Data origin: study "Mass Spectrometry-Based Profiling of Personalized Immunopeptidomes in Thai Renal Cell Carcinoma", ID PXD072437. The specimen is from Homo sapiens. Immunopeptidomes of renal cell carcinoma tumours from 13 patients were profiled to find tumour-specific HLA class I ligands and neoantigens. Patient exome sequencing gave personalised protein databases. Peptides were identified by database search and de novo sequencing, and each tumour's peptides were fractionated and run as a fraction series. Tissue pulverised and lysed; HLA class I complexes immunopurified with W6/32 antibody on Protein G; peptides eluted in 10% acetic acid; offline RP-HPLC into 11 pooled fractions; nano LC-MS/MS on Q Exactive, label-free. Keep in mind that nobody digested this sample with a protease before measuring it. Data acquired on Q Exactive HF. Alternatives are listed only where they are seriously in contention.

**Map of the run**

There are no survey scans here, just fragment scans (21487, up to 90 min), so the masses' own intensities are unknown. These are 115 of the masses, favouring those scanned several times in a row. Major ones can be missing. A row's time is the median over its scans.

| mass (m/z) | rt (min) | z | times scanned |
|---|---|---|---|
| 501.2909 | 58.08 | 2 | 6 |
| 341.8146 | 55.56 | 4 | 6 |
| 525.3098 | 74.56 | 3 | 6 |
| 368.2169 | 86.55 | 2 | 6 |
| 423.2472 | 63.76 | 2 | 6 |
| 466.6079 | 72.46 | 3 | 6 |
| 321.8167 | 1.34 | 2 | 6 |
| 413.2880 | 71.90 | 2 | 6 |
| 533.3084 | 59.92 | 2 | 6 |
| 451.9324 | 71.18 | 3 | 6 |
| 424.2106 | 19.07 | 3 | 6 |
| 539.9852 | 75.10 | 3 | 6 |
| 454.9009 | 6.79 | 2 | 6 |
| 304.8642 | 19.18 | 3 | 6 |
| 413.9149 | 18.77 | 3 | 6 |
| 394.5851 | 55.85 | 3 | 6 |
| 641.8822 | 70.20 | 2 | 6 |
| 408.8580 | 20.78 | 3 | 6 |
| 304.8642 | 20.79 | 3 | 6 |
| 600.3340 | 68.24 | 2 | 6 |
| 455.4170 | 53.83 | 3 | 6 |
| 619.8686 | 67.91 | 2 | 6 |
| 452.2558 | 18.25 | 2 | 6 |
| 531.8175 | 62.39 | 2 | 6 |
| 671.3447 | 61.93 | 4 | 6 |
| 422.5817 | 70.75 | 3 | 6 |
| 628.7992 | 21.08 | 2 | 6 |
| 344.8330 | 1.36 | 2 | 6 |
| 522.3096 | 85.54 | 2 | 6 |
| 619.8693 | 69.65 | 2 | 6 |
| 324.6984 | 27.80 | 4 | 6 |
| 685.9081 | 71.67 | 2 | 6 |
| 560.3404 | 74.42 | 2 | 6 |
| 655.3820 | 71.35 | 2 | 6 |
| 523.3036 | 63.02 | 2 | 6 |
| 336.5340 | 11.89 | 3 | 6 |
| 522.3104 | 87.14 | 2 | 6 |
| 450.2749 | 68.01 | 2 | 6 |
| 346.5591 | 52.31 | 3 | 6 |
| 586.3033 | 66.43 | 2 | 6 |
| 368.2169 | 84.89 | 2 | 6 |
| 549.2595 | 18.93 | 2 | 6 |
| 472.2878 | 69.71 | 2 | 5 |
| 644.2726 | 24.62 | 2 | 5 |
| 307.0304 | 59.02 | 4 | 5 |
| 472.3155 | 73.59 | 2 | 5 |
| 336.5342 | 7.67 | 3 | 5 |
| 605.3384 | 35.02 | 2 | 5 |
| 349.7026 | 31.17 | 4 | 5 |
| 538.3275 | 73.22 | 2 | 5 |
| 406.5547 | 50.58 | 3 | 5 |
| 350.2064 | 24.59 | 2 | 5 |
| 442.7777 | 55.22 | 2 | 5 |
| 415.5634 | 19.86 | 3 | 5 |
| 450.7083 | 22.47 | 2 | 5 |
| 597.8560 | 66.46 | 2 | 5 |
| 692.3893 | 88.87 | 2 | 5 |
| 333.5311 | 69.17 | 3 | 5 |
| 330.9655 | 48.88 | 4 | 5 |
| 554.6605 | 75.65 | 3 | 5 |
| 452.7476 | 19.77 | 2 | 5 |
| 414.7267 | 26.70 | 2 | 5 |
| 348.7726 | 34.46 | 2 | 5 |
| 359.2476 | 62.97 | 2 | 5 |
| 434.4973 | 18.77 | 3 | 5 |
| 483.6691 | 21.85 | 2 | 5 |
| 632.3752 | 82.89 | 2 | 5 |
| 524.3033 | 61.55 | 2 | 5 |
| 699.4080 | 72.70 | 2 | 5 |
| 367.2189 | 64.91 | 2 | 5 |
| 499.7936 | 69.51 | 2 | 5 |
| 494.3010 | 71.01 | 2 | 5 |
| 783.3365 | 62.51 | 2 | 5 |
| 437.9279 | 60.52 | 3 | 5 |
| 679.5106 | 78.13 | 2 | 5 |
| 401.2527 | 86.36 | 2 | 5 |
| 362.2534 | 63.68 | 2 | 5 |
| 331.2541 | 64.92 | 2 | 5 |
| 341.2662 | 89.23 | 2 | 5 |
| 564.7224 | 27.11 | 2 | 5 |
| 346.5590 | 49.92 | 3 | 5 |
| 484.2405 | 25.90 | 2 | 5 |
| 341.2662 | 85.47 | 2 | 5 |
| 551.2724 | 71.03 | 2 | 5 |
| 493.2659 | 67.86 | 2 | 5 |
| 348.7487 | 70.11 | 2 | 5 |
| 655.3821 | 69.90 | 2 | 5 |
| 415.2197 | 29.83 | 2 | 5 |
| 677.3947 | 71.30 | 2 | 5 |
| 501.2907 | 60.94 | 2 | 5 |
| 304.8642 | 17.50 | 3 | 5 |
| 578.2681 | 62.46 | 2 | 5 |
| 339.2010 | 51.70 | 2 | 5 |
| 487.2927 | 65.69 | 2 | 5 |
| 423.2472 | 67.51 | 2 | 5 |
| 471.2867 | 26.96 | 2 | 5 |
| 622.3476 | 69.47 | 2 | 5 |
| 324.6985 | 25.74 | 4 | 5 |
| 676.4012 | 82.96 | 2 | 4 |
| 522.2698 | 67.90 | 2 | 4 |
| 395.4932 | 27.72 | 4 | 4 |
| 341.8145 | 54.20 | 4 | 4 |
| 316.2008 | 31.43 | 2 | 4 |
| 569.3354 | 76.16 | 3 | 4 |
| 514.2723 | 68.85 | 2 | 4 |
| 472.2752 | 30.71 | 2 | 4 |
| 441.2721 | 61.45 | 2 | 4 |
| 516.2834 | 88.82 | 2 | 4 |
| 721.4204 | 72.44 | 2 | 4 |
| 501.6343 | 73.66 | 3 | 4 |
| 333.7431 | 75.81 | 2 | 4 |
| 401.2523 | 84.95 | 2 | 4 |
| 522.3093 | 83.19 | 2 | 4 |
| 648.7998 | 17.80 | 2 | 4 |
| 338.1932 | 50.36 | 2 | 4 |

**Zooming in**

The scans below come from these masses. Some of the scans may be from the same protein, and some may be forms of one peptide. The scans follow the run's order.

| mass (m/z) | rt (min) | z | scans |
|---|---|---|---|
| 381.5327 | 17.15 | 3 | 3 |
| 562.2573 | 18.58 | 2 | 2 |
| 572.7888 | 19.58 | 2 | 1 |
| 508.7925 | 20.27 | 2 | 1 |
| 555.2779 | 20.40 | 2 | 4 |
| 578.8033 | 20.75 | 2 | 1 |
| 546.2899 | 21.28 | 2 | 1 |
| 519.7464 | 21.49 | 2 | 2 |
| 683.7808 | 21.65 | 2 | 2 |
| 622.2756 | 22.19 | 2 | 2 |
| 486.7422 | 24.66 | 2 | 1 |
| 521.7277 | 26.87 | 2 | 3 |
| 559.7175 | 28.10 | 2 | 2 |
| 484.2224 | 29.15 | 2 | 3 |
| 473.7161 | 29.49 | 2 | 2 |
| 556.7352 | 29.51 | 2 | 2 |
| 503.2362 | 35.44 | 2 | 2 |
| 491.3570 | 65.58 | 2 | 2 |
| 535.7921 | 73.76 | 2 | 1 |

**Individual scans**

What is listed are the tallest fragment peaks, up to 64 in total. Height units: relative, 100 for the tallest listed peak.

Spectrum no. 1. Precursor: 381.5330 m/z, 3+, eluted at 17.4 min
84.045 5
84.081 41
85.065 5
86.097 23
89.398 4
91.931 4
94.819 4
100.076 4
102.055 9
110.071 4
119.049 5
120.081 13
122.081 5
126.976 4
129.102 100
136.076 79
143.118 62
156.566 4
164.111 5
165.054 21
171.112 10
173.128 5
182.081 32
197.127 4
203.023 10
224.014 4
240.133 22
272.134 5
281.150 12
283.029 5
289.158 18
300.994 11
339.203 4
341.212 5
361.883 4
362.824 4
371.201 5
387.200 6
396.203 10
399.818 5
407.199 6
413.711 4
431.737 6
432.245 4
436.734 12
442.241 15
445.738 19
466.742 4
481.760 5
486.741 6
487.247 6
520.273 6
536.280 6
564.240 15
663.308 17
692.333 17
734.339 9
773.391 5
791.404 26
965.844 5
Matched peaks: y1 +Y = 182.081 | y2 +V = 281.150 | y7(2+) = 486.741 | y8(2+) +V = 536.280 | b2 +AV = 171.112 | b3(2+) +R = 164.111 | b4 +D = 442.241 | b6 +YE = 734.339 | y4-18 = 520.273 | a2 = 143.118 | internal VRD = 371.201 | internal RDYE = 564.240 | imm E-18 = 84.045 | imm K-17 = 84.081 | imm E = 102.055 | imm Y = 136.076 | y7(2+) 13C = 487.247
Interpretation: AVRDYEKVY
Confidence: confident
From: DnaJ homolog subfamily C member 7 (DNAJC7, Q99615)

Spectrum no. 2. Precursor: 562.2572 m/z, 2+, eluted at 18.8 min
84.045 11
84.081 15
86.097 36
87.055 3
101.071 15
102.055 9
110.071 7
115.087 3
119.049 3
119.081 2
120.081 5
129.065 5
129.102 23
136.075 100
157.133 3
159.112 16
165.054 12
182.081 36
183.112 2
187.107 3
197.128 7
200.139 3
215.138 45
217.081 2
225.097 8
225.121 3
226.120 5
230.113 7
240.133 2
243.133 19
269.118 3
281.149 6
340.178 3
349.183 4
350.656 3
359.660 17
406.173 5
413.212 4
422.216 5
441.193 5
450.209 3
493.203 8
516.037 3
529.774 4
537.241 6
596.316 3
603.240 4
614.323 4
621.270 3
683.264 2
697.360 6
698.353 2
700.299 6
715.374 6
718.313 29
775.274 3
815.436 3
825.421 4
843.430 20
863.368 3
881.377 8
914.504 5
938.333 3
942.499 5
Matched peaks: y1 +Y = 182.081 | y3 +HS = 406.173 | y4 +S = 493.203 | y5 +Q = 621.270 | y6(2+) +P = 359.660 | y7 +Y = 881.377 | y7(2+) = 441.193 | b2 +EI = 243.133 | y6-18 = 700.299 | y6-18(2+) = 350.656 | y7-18 = 863.368 | b2-18 = 225.121 | a1 = 102.055 | a2 = 215.138 | internal SH = 225.097 | internal PQ = 226.120 | internal PQSH = 450.209 | internal PQSHS = 537.241 | imm E-18 = 84.045 | imm L/I = 86.097 | imm Q = 101.071 | imm H = 110.071 | imm Y = 136.075
Interpretation: EIYPQSHSY
Confidence: confident
From: B-cell differentiation antigen CD72 (CD72, P21854)

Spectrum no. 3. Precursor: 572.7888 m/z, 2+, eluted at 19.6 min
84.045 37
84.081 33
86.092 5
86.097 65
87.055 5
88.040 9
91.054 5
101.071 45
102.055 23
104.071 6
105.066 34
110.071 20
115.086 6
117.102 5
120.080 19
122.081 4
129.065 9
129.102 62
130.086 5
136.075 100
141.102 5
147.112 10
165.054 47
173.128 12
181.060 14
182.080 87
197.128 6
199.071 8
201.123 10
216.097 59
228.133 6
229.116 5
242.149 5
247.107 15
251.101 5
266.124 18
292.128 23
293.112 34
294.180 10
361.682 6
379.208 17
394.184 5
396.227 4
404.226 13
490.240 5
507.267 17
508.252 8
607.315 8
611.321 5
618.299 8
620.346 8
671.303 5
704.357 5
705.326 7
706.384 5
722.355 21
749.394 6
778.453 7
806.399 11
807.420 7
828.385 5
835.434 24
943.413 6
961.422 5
Matched peaks: y1 +Y = 182.080 | b2 +SQ = 216.097 | b6 = 722.355 | b6(2+) = 361.682 | b7 +L = 835.434 | y2-18 = 292.128 | y2-17 = 293.112 | b2-17 = 199.071 | b6-17 = 705.326 | internal QI = 242.149 | internal QH = 266.124 | internal IQH = 379.208 | internal QHQ = 394.184 | internal QIQH = 507.267 | imm Q-17 = 84.045 | imm L/I = 86.097 | imm Q = 101.071 | imm H = 110.071 | imm Y = 136.075
Interpretation: SQIQHQLQY
Confidence: fairly confident
From: Phosphatase and actin regulator 1 (PHACTR1, Q9C0D0)

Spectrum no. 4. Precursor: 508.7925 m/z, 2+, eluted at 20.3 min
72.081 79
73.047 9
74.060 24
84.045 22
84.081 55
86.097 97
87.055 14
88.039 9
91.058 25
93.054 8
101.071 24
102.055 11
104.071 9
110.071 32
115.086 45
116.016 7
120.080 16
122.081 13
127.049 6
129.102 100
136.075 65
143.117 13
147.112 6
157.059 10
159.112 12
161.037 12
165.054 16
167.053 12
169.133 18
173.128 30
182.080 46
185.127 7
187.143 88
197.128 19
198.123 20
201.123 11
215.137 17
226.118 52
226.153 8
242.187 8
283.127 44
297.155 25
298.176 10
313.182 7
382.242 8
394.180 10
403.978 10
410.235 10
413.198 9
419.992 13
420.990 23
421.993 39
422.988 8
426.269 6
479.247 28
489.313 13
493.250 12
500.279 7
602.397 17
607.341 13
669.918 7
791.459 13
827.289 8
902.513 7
Matched peaks: y1 +Y = 182.080 | y2 +T = 283.127 | y4 +PV = 479.247 | y5 +K = 607.341 | y7 +AI = 791.459 | b2 +PQ = 226.118 | b3 +A = 297.155 | b4 +I = 410.235 | a2 = 198.123 | a4 = 382.242 | precursor-17(2+) = 500.279 | internal PVT = 298.176 | internal QAI = 313.182 | internal KPVT = 426.269 | imm V = 72.081 | imm T = 74.060 | imm Q-17 = 84.045 | imm K-17 = 84.081 | imm L/I = 86.097 | imm Q = 101.071 | imm Y = 136.075
Interpretation: PQAIKPVTY
Confidence: confident
From: Forkhead box protein K2 (FOXK2, Q01167)

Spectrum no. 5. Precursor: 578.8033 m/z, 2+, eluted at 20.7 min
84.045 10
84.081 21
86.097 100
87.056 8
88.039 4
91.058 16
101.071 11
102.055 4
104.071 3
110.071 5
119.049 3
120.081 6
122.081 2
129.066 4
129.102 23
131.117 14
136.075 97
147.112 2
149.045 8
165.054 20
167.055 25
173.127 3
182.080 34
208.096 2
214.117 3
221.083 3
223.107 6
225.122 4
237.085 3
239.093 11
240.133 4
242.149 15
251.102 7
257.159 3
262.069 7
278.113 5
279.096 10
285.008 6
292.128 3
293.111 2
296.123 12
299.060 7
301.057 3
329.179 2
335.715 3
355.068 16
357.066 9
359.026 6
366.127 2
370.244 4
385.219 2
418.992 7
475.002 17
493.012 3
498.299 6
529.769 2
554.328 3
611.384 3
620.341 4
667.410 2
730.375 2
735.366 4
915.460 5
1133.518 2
Matched peaks: y1 +Y = 182.080 | y2 +N = 296.123 | y7 = 915.460 | b2 +IQ = 242.149 | b3 +K = 370.244 | b4 +Q = 498.299 | b5 +I = 611.384 | y2-18 = 278.113 | y2-17 = 279.096 | b2-17 = 225.122 | internal SY-28 = 223.107 | internal SY = 251.102 | internal QK = 257.159 | internal QIS = 329.179 | internal QKQ = 385.219 | imm Q-17 = 84.045 | imm K-17 = 84.081 | imm L/I = 86.097 | imm N = 87.056 | imm Q = 101.071 | imm Y = 136.075
Interpretation: IQKQISYNY
Confidence: confident
From: SERPINE1 mRNA-binding protein 1 (SERBP1, Q8NC51)

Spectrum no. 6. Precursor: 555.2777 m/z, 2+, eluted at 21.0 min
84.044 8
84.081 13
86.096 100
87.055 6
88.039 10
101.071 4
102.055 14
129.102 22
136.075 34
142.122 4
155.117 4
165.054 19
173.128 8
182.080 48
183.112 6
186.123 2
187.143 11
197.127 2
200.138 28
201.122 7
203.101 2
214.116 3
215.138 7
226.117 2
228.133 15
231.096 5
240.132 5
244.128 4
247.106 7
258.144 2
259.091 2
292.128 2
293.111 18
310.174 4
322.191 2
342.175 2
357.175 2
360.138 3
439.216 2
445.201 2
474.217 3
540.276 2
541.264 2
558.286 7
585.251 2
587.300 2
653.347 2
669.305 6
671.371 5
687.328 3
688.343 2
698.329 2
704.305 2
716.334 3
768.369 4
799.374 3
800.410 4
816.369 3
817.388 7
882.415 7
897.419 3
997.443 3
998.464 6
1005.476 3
Matched peaks: y1 +Y = 182.080 | y2 +K = 310.174 | y3 +E = 439.216 | y5 +TE = 669.305 | y6 +V = 768.369 | y7 +N = 882.415 | b2 +NL = 228.133 | b3 +N = 342.175 | a1 = 87.055 | a2 = 200.138 | internal VT-28 = 173.128 | internal VT-18 = 183.112 | internal NV-28 = 186.123 | internal VT = 201.122 | internal TE-28 = 203.101 | internal NV = 214.116 | internal TE = 231.096 | internal EK-18 = 240.132 | internal EK = 258.144 | internal EE = 259.091 | internal TEE = 360.138 | imm E-18 = 84.044 | imm K-17 = 84.081 | imm L/I = 86.096 | imm E = 102.055 | imm Y = 136.075
Interpretation: NLNVTEEKY
Confidence: confident
From: Superoxide dismutase [Mn], mitochondrial (SOD2, P04179)

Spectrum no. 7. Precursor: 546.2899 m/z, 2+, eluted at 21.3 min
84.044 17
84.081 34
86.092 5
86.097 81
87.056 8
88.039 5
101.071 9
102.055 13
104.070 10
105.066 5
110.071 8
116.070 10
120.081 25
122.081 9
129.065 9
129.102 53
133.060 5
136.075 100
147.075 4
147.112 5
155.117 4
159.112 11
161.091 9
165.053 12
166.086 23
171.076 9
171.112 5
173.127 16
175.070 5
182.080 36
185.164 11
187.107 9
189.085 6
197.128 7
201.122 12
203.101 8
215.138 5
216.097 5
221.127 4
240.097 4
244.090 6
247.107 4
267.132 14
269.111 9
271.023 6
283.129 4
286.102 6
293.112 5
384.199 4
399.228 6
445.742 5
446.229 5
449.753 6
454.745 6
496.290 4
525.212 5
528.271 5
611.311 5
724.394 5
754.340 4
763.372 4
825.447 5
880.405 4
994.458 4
Matched peaks: y1 +F = 166.086 | y2 +T = 267.132 | b2 +[Gln->pyro-Glu]-QQ = 240.097 | b4 +KK = 496.290 | b5 +D = 611.311 | b6 +L = 724.394 | b7 +T = 825.447 | b8-18(2+) = 454.745 | a1 = 84.044 | imm K-17 = 84.081 | imm L/I = 86.097 | imm D = 88.039 | imm Q = 101.071 | imm F = 120.081
Interpretation: [Gln->pyro-Glu]-QQKKDLTTF
Confidence: confident
From: Serine/threonine-protein kinase TAO3 (TAOK3, Q9H2K8)

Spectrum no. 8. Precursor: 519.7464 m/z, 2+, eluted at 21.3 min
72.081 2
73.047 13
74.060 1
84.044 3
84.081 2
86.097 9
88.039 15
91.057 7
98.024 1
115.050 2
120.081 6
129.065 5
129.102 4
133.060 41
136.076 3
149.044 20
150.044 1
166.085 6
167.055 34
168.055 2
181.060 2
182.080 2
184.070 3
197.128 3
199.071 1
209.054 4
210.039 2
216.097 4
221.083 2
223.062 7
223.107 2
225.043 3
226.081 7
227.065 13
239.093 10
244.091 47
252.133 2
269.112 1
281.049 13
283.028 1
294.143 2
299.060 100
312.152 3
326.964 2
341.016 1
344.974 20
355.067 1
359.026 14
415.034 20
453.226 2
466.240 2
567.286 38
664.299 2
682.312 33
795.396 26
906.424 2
Matched peaks: y1 +F = 166.085 | y2 +G = 223.107 | y4 +RS = 466.240 | y5 +T = 567.286 | y6 +D = 682.312 | y7 +I = 795.396 | b2 +DQ = 244.091 | y6-18 = 664.299 | y8-17 = 906.424 | y8-18(2+) = 453.226 | b2-18 = 226.081 | b2-17 = 227.065 | a1 = 88.039 | a2 = 216.097 | imm T = 74.060 | imm Q-17 = 84.044 | imm L/I = 86.097 | imm F = 120.081
Interpretation: DQIDTRSGF
Confidence: confident
From: Cubilin (CUBN, O60494)

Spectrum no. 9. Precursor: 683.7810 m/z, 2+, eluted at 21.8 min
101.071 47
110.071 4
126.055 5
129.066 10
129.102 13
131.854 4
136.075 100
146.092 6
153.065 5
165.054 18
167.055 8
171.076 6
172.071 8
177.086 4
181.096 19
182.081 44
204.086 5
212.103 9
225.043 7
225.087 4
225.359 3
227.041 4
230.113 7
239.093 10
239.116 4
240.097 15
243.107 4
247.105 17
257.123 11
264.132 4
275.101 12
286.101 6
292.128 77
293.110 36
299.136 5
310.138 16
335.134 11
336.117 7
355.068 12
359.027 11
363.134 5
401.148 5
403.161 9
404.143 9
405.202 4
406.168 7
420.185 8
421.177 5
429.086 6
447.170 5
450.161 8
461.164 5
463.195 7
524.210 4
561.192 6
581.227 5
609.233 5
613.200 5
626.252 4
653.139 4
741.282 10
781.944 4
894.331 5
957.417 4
Matched peaks: y1 +Y = 182.081 | y2 +Q = 310.138 | b2 +YQ = 292.128 | b3 +N = 406.168 | b4 +G = 463.195 | b5 +Y = 626.252 | b6 +D = 741.282 | y2-17 = 293.110 | y3-18 = 420.185 | y3-17 = 421.177 | b2-17 = 275.101 | b5-17 = 609.233 | a2 = 264.132 | internal NG = 172.071 | internal TQ-18 = 212.103 | internal TQ = 230.113 | internal QN = 243.107 | internal QQ = 257.123 | internal NGY = 335.134 | internal GYD = 336.117 | internal NGYD = 450.161 | imm Q = 101.071 | imm Y = 136.075
Interpretation: YQNGYDSTQQY
Confidence: confident
From: Probable ATP-dependent RNA helicase DDX5 (DDX5, P17844)

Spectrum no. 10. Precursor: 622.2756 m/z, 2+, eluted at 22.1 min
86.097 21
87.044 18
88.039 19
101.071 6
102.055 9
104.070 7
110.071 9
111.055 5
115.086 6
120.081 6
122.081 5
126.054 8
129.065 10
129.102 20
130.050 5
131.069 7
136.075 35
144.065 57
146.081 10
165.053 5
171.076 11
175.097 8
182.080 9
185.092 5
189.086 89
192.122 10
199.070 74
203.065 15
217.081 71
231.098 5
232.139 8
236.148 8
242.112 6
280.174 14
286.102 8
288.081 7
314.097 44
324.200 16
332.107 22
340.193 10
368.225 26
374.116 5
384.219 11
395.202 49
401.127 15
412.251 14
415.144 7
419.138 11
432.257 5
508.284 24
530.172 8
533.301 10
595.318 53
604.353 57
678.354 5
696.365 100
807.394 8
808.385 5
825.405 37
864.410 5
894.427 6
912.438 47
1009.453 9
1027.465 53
Matched peaks: y1 +Y = 182.080 | y3 +GR = 395.202 | y4 +L = 508.284 | y5 +S = 595.318 | y6 +T = 696.365 | y7 +E = 825.405 | y8 +S = 912.438 | y9 +D = 1027.465 | b2 +DT = 217.081 | b3 +D = 332.107 | b4 +S = 419.138 | y6-18 = 678.354 | y7-18 = 807.394 | y7-17 = 808.385 | y8-18 = 894.427 | y9-18 = 1009.453 | b2-18 = 199.070 | b3-18 = 314.097 | b4-18 = 401.127 | b5-18 = 530.172 | a1 = 88.039 | a2 = 189.086 | internal DS = 203.065 | internal ET = 231.098 | imm L/I = 86.097 | imm E = 102.055 | imm Y = 136.075
Interpretation: DTDSETSLGRY
Confidence: confident
From: Cubilin (CUBN, O60494)

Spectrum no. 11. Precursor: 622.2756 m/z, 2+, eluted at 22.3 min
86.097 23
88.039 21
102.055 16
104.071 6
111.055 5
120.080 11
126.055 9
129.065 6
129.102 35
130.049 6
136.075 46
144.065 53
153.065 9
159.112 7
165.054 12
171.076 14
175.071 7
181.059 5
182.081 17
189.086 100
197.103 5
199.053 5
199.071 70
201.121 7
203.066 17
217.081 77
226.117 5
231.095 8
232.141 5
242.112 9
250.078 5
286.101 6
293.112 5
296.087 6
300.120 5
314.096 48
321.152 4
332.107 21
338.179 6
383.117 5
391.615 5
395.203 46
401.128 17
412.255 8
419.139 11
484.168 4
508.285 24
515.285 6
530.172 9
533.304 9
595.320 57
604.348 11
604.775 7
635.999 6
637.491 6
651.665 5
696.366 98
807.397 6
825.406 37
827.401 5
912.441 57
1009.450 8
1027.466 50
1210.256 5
The same precursor as scan 10 and at about the same time. Recurring here: scan 10's y1, y3, y4, y5, y6, y7, y8 and y9.
Matched peaks: y1 +Y = 182.081 | y2 +R = 338.179 | y3 +G = 395.203 | y4 +L = 508.285 | y5 +S = 595.320 | y6 +T = 696.366 | y7 +E = 825.406 | y8 +S = 912.441 | y9 +D = 1027.466 | b2 +DT = 217.081 | b3 +D = 332.107 | b4 +S = 419.139 | y2-17 = 321.152 | y7-18 = 807.397 | y9-18 = 1009.450 | b2-18 = 199.071 | b3-18 = 314.096 | b4-18 = 401.128 | b5-18 = 530.172 | a1 = 88.039 | a2 = 189.086 | internal DS-28 = 175.071 | internal SL = 201.121 | internal DS = 203.066 | internal ET = 231.095 | imm L/I = 86.097 | imm E = 102.055 | imm Y = 136.075
Interpretation: DTDSETSLGRY
Confidence: confident
From: Cubilin (CUBN, O60494)

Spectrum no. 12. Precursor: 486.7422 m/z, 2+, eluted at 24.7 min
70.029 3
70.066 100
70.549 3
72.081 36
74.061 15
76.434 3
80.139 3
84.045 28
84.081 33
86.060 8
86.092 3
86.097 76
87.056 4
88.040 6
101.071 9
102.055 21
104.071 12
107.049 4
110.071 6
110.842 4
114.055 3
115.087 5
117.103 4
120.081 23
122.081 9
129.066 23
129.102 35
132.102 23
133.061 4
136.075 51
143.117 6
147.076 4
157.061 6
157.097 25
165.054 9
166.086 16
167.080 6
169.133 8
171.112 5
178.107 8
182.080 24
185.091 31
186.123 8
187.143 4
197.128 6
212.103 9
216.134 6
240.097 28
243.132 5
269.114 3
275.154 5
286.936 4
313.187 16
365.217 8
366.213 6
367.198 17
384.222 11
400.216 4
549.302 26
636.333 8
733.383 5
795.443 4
Matched peaks: y1 +F = 166.086 | y3 +KA = 365.217 | y5 +PS = 549.302 | y5(2+) = 275.154 | y6 +S = 636.333 | y7 +P = 733.383 | y7(2+) = 367.198 | b2 +[Gln->pyro-Glu]-QQ = 240.097 | a1 = 84.045 | a2 = 212.103 | internal PSK = 313.187 | internal PSKA = 384.222 | internal SPSK = 400.216 | imm P = 70.066 | imm K-17 = 84.081 | imm Q = 101.071 | imm F = 120.081
Interpretation: [Gln->pyro-Glu]-QQPSPSKAF
Confidence: confident
From: Tensin-3 (TNS3, Q68CZ2)

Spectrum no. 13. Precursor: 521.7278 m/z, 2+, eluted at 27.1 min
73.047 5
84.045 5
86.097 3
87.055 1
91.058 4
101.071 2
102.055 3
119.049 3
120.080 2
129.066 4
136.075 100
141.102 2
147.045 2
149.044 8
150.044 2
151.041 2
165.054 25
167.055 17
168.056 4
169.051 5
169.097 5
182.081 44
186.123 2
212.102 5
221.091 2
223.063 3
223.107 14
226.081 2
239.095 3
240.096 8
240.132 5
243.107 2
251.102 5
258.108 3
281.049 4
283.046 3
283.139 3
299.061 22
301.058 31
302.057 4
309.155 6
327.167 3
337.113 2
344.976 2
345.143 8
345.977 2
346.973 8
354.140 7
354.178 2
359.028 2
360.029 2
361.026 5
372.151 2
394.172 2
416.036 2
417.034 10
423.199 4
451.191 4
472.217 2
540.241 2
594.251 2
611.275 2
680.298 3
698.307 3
Matched peaks: y1 +Y = 182.081 | y2 +Y = 345.143 | b2 +EQ = 258.108 | b3 +N = 372.151 | b5 +PA = 540.241 | b6 +A = 611.275 | b7 +S = 698.307 | b2-18 = 240.096 | b3-18 = 354.140 | b4-18 = 451.191 | b6-17 = 594.251 | b7-18 = 680.298 | a1 = 102.055 | internal PA-28 = 141.102 | internal PA = 169.097 | internal NP = 212.102 | internal SY-28 = 223.107 | internal PAA = 240.132 | internal QN = 243.107 | internal SY = 251.102 | internal NPA = 283.139 | internal PAAS = 327.167 | internal NPAA = 354.178 | imm E-18 = 84.045 | imm N = 87.055 | imm Q = 101.071 | imm Y = 136.075
Interpretation: EQNPAASYY
Confidence: confident
From: F-BAR domain only protein 2 (FCHO2, Q0JRZ9)

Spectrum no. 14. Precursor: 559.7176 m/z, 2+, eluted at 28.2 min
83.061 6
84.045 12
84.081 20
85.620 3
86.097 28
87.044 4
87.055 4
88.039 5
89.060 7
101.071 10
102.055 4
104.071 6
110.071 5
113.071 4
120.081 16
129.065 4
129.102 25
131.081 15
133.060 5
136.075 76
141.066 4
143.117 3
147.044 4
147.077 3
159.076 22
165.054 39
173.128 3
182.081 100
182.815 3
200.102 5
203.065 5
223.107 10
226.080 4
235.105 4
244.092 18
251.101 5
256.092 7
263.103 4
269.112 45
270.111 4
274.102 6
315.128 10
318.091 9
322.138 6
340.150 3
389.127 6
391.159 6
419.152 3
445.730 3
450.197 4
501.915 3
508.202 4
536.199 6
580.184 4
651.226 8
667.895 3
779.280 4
Matched peaks: y1 +Y = 182.081 | y2 +S = 269.112 | y3 +A = 340.150 | b2 +AS = 159.076 | b3 +D = 274.102 | b4 +D = 389.127 | b5 +F = 536.199 | b6 +D = 651.226 | b7 +Q = 779.280 | y2-18 = 251.101 | y3-18 = 322.138 | y4-18 = 450.197 | b2-18 = 141.066 | b3-18 = 256.092 | a2 = 131.081 | a5 = 508.202 | internal QA = 200.102 | internal SD = 203.065 | internal DF-28 = 235.105 | internal DQ = 244.092 | internal DF = 263.103 | internal DQA = 315.128 | internal SDD = 318.091 | internal FDQ = 391.159 | imm Q-17 = 84.045 | imm D = 88.039 | imm Q = 101.071 | imm F = 120.081 | imm Y = 136.075 | y2 13C = 270.111
Interpretation: ASDDFDQASY
Confidence: confident
From: Pleckstrin homology-like domain family B member 2 (PHLDB2, Q86SQ0)

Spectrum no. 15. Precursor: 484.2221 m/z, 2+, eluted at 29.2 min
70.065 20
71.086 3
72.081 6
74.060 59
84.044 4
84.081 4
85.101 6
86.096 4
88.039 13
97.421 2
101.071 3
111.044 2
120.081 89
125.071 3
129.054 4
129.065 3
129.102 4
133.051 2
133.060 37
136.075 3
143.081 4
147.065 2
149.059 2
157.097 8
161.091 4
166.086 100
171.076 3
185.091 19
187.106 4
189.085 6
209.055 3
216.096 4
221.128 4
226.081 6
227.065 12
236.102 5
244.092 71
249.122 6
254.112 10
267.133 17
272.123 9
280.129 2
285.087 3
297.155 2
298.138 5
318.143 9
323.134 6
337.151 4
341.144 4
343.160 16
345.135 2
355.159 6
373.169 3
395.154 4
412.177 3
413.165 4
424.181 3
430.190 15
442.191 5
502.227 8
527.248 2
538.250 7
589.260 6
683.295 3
Matched peaks: y1 +F = 166.086 | y2 +T = 267.133 | y5 +PSS = 538.250 | b2 +DQ = 244.092 | b3 +V = 343.160 | b4 +S = 430.190 | b5 +P = 527.248 | y2-18 = 249.122 | b2-18 = 226.081 | b2-17 = 227.065 | b4-18 = 412.177 | b4-17 = 413.165 | b7-18 = 683.295 | a1 = 88.039 | a2 = 216.096 | internal SP-28 = 157.097 | internal ST-28 = 161.091 | internal ST-18 = 171.076 | internal SP = 185.091 | internal VS = 187.106 | internal ST = 189.085 | internal SPS-18 = 254.112 | internal SPS = 272.123 | internal PSST = 373.169 | imm P = 70.065 | imm V = 72.081 | imm T = 74.060 | imm Q-17 = 84.044 | imm Q = 101.071 | imm F = 120.081
Interpretation: DQVSPSSTF
Confidence: confident
From: Beta-arrestin-2 (ARRB2, P32121)

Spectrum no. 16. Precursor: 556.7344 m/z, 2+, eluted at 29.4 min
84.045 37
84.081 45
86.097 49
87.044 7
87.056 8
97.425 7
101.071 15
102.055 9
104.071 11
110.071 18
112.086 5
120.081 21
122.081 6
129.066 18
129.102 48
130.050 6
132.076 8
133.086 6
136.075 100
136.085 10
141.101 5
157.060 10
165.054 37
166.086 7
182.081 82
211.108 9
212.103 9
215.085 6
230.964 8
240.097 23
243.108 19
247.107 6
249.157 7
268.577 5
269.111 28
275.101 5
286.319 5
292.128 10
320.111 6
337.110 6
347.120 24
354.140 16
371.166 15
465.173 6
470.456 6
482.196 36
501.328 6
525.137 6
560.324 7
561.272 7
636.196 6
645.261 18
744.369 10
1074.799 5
Matched peaks: y1 +Y = 182.081 | y2 +S = 269.111 | b2 +[Gln->pyro-Glu]-QQ = 240.097 | b3 +N = 354.140 | b4 +Q = 482.196 | b5 +Y = 645.261 | b3-17 = 337.110 | b4-17 = 465.173 | a1 = 84.045 | a2 = 212.103 | internal QN = 243.108 | internal QY = 292.128 | internal QNQ = 371.166 | imm N = 87.056 | imm Q = 101.071 | imm Y = 136.075
Interpretation: [Gln->pyro-Glu]-QQNQYQASY
Confidence: confident
From: Caprin-1 (CAPRIN1, Q14444)

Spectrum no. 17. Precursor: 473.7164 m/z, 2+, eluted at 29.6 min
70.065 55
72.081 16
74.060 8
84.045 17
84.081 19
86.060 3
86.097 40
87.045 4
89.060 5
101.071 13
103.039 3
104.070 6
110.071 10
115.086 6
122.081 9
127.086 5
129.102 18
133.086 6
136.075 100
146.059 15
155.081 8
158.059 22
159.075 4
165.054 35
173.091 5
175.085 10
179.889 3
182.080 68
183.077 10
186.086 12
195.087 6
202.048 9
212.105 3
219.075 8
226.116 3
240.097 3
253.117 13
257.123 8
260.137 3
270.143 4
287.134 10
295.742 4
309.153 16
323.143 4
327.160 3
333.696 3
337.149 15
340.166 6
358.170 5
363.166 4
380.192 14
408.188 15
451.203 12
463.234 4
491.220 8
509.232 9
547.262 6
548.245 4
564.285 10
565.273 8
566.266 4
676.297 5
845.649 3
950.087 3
Matched peaks: y1 +Y = 182.080 | y2 +A = 253.117 | b2 +[Gln->pyro-Glu]-QA = 183.077 | b3 +G = 240.097 | b4 +P = 337.149 | b5 +A = 408.188 | b6 +T = 509.232 | y3-18 = 363.166 | b6-18 = 491.220 | b7-18 = 548.245 | b8-18 = 676.297 | a1 = 84.045 | a2 = 155.081 | a3 = 212.105 | a4 = 309.153 | a5 = 380.192 | internal TG = 159.075 | internal AT = 173.091 | internal GQ = 186.086 | internal AGP = 226.116 | internal GQA = 257.123 | internal PAT = 270.143 | internal TGQ = 287.134 | internal GPAT = 327.160 | internal ATGQ = 358.170 | imm P = 70.065 | imm T = 74.060 | imm Q = 101.071 | imm Y = 136.075
Interpretation: [Gln->pyro-Glu]-QAGPATGQAY
Confidence: confident
From: Leukocyte receptor cluster member 8 (LENG8, Q96PV6)

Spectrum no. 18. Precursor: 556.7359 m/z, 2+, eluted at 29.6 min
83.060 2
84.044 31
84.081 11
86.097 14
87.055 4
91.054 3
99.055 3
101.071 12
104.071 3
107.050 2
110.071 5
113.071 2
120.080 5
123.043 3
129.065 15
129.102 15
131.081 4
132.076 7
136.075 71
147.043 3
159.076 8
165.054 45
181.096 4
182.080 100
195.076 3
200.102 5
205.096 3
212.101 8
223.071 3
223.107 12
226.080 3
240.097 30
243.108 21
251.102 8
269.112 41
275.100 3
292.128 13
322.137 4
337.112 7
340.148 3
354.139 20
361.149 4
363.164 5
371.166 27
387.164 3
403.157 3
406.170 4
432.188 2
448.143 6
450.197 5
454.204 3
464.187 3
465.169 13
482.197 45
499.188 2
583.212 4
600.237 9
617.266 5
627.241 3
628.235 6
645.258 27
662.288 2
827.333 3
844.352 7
The same precursor as scan 16 and at about the same time. The peaks in common include that scan's b2, b3, b4, b5, y1 and y2.
Matched peaks: y1 +Y = 182.080 | y2 +S = 269.112 | y3 +A = 340.148 | b2 +[Gln->pyro-Glu]-QQ = 240.097 | b3 +N = 354.139 | b4 +Q = 482.197 | b5 +Y = 645.258 | b7 +QA = 844.352 | y2-18 = 251.102 | y3-18 = 322.137 | y4-18 = 450.197 | b2-17 = 223.071 | b3-17 = 337.112 | b4-18 = 464.187 | b4-17 = 465.169 | b5-17 = 628.235 | b7-17 = 827.333 | a1 = 84.044 | a2 = 212.101 | a4 = 454.204 | a5 = 617.266 | internal AS-28 = 131.081 | internal AS = 159.076 | internal QA = 200.102 | internal QN = 243.108 | internal QY = 292.128 | internal YQA = 363.164 | internal QNQ = 371.166 | internal NQY = 406.170 | imm N = 87.055 | imm Q = 101.071 | imm Y = 136.075
Interpretation: [Gln->pyro-Glu]-QQNQYQASY
Confidence: confident
From: Caprin-1 (CAPRIN1, Q14444)

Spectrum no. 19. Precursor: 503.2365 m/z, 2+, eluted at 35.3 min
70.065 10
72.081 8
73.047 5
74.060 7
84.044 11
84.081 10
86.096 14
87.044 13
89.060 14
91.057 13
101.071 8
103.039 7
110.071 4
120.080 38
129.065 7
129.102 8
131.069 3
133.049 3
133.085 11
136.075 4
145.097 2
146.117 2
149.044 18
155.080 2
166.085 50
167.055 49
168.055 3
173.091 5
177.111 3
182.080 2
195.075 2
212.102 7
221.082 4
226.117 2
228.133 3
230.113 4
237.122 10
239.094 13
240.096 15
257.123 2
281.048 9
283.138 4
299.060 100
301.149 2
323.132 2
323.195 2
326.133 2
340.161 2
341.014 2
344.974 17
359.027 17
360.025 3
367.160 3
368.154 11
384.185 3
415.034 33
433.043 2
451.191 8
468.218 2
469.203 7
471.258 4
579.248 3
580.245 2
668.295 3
Matched peaks: y1 +F = 166.085 | y2 +A = 237.122 | b2 +[Gln->pyro-Glu]-QQ = 240.096 | b3 +Q = 368.154 | b4 +T = 469.203 | b6 +QA = 668.295 | b4-18 = 451.191 | b5-18 = 579.248 | a1 = 84.044 | a2 = 212.102 | a3 = 340.161 | internal TQA-18 = 283.138 | internal TQA = 301.149 | imm T = 74.060 | imm Q = 101.071 | imm F = 120.080 | b5-18 13C = 580.245
Interpretation: [Gln->pyro-Glu]-QQQTQATAF
Confidence: confident
From: Nucleoprotein TPR (TPR, P12270)

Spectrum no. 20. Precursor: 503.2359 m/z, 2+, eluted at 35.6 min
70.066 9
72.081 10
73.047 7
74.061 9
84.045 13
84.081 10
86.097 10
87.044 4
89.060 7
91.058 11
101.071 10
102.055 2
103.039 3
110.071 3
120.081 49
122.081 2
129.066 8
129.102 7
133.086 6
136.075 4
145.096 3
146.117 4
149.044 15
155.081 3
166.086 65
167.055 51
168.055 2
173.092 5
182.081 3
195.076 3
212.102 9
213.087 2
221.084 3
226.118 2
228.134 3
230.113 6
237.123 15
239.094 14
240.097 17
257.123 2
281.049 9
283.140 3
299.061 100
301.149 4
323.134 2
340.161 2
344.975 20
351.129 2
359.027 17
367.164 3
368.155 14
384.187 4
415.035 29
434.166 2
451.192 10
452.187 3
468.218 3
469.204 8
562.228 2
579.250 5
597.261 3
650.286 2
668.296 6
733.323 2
Same precursor as scan 19 and at about the same time. Recurring here: scan 19's b2, b3, b4, b6, y1 and y2.
Matched peaks: y1 +F = 166.086 | y2 +A = 237.123 | b2 +[Gln->pyro-Glu]-QQ = 240.097 | b3 +Q = 368.155 | b4 +T = 469.204 | b5 +Q = 597.261 | b6 +A = 668.296 | b3-17 = 351.129 | b4-18 = 451.192 | b5-18 = 579.250 | b6-18 = 650.286 | a1 = 84.045 | a2 = 212.102 | a3 = 340.161 | internal TQA-18 = 283.140 | internal TQA = 301.149 | imm T = 74.061 | imm Q = 101.071 | imm F = 120.081 | b4-18 13C = 452.187
Interpretation: [Gln->pyro-Glu]-QQQTQATAF
Confidence: confident
From: Nucleoprotein TPR (TPR, P12270)

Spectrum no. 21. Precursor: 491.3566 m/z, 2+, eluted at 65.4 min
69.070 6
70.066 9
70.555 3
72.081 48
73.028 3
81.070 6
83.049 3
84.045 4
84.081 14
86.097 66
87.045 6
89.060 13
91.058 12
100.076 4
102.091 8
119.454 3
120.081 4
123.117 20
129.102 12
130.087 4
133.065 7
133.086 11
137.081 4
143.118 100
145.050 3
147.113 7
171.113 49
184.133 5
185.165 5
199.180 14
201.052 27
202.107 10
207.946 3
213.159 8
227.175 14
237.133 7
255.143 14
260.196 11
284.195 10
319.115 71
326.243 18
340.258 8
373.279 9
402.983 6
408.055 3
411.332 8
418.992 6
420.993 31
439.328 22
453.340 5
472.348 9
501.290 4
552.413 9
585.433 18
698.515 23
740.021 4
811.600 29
Matched peaks: y1 +K = 147.113 | y2 +L = 260.196 | y3 +I = 373.279 | y4 +V = 472.348 | y5 +L = 585.433 | y6 +L = 698.515 | y7 +L = 811.600 | b2 +AV = 171.113 | b3 +L = 284.195 | y1-18 = 129.102 | y1-17 = 130.087 | a2 = 143.118 | internal VL-28 = 185.165 | internal LL-28 = 199.180 | internal VL = 213.159 | internal LL = 227.175 | internal VLL = 326.243 | internal LLL = 340.258 | internal VLLL = 439.328 | imm V = 72.081 | imm K-17 = 84.081 | imm L/I = 86.097
Interpretation: AVLLLVILK
Confidence: confident
From: Carbonic anhydrase 12 (CA12, O43570)

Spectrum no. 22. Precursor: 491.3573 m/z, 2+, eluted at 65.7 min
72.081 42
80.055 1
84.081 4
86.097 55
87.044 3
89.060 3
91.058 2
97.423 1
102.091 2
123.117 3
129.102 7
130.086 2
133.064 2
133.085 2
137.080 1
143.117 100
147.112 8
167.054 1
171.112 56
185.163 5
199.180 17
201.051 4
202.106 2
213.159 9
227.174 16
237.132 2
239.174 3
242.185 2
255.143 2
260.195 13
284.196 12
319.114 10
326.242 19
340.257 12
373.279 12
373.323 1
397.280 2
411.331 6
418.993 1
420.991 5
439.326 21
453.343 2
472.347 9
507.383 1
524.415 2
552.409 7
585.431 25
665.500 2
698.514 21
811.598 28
Same precursor as scan 21 and at about the same time. Shared peaks include scan 21's b3, y1, y2, y3, y4, y5, y6 and y7.
Matched peaks: y1 +K = 147.112 | y2 +L = 260.195 | y3 +I = 373.279 | y4 +V = 472.347 | y5 +L = 585.431 | y6 +L = 698.514 | y7 +L = 811.598 | b2 +AV = 171.112 | b3 +L = 284.196 | b4 +L = 397.280 | y1-18 = 129.102 | y1-17 = 130.086 | y2-18 = 242.185 | a2 = 143.117 | internal VL-28 = 185.163 | internal LL-28 = 199.180 | internal VL = 213.159 | internal LL = 227.174 | internal VLL = 326.242 | internal LLL = 340.257 | internal VLLL = 439.326 | imm V = 72.081 | imm K-17 = 84.081 | imm L/I = 86.097
Interpretation: AVLLLVILK
Confidence: confident
From: Carbonic anhydrase 12 (CA12, O43570)

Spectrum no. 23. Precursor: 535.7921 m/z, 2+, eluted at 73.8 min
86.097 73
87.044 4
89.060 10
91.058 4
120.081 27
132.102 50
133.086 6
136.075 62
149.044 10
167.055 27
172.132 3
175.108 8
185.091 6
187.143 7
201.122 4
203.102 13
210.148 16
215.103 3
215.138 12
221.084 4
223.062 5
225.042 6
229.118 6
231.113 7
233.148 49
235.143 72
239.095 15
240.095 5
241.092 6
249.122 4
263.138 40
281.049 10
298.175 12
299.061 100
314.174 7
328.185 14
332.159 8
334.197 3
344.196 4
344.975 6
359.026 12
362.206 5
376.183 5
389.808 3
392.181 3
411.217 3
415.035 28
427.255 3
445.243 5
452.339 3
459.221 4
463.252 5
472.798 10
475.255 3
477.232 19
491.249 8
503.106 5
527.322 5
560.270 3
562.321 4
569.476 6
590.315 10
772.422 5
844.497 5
Matched peaks: y1 +L = 132.102 | y2 +T = 233.148 | y3 +T = 334.197 | b2 +YV = 263.138 | b3 +V = 362.206 | b4 +D = 477.232 | b5 +I = 590.315 | y2-18 = 215.138 | y4-18 = 463.252 | b3-18 = 344.196 | b4-18 = 459.221 | a2 = 235.143 | a5 = 562.321 | internal TT-28 = 175.108 | internal TT-18 = 185.091 | internal DI-28 = 201.122 | internal TT = 203.102 | internal VD = 215.103 | internal DI = 229.118 | internal FT-18 = 231.113 | internal FT = 249.122 | internal VVD = 314.174 | internal VDI = 328.185 | internal DIF = 376.183 | internal VVDI = 427.255 | internal VDIF = 475.255 | imm L/I = 86.097 | imm F = 120.081 | imm Y = 136.075
Interpretation: YVVDIFTTL
Confidence: confident
From: Inward rectifier potassium channel 16 (KCNJ16, Q9NPI9)

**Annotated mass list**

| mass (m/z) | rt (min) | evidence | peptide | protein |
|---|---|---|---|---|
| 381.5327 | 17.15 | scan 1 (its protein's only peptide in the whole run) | AVRDYEKVY | DNAJC7 (rests on one peptide) |
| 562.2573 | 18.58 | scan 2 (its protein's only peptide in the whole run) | EIYPQSHSY | CD72 (rests on one peptide) |
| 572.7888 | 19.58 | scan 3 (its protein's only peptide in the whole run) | SQIQHQLQY | PHACTR1 (rests on one peptide) |
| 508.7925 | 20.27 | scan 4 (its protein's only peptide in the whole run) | PQAIKPVTY | FOXK2 (rests on one peptide) |
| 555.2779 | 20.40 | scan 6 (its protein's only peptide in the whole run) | NLNVTEEKY | SOD2 (rests on one peptide) |
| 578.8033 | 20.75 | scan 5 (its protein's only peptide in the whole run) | IQKQISYNY | SERBP1 (rests on one peptide) |
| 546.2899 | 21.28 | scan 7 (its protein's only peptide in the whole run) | [Gln->pyro-Glu]-QQKKDLTTF | TAOK3 (rests on one peptide) |
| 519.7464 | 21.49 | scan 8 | DQIDTRSGF | CUBN |
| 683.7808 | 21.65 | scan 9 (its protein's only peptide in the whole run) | YQNGYDSTQQY | DDX5 (rests on one peptide) |
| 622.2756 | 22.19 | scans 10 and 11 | DTDSETSLGRY | CUBN |
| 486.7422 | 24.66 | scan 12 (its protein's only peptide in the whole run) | [Gln->pyro-Glu]-QQPSPSKAF | TNS3 (rests on one peptide) |
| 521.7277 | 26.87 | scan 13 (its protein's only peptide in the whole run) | EQNPAASYY | FCHO2 (rests on one peptide) |
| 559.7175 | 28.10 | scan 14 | ASDDFDQASY | PHLDB2 |
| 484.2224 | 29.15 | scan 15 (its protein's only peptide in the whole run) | DQVSPSSTF | ARRB2 (rests on one peptide) |
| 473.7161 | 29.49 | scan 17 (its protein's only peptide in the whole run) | [Gln->pyro-Glu]-QAGPATGQAY | LENG8 (rests on one peptide) |
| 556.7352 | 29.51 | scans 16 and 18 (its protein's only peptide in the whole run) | [Gln->pyro-Glu]-QQNQYQASY | CAPRIN1 (rests on one peptide) |
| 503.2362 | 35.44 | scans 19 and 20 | [Gln->pyro-Glu]-QQQTQATAF | TPR |
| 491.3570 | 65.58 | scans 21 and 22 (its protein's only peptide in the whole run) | AVLLLVILK | CA12 (rests on one peptide) |
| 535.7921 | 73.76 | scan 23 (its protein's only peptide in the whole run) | YVVDIFTTL | KCNJ16 (rests on one peptide) |

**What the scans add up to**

- Scans 8, 10 and 11: 2 peptides of Cubilin (CUBN, O60494). These scans cover residues 994-1004 and 1146-1154 of its 3623 residues.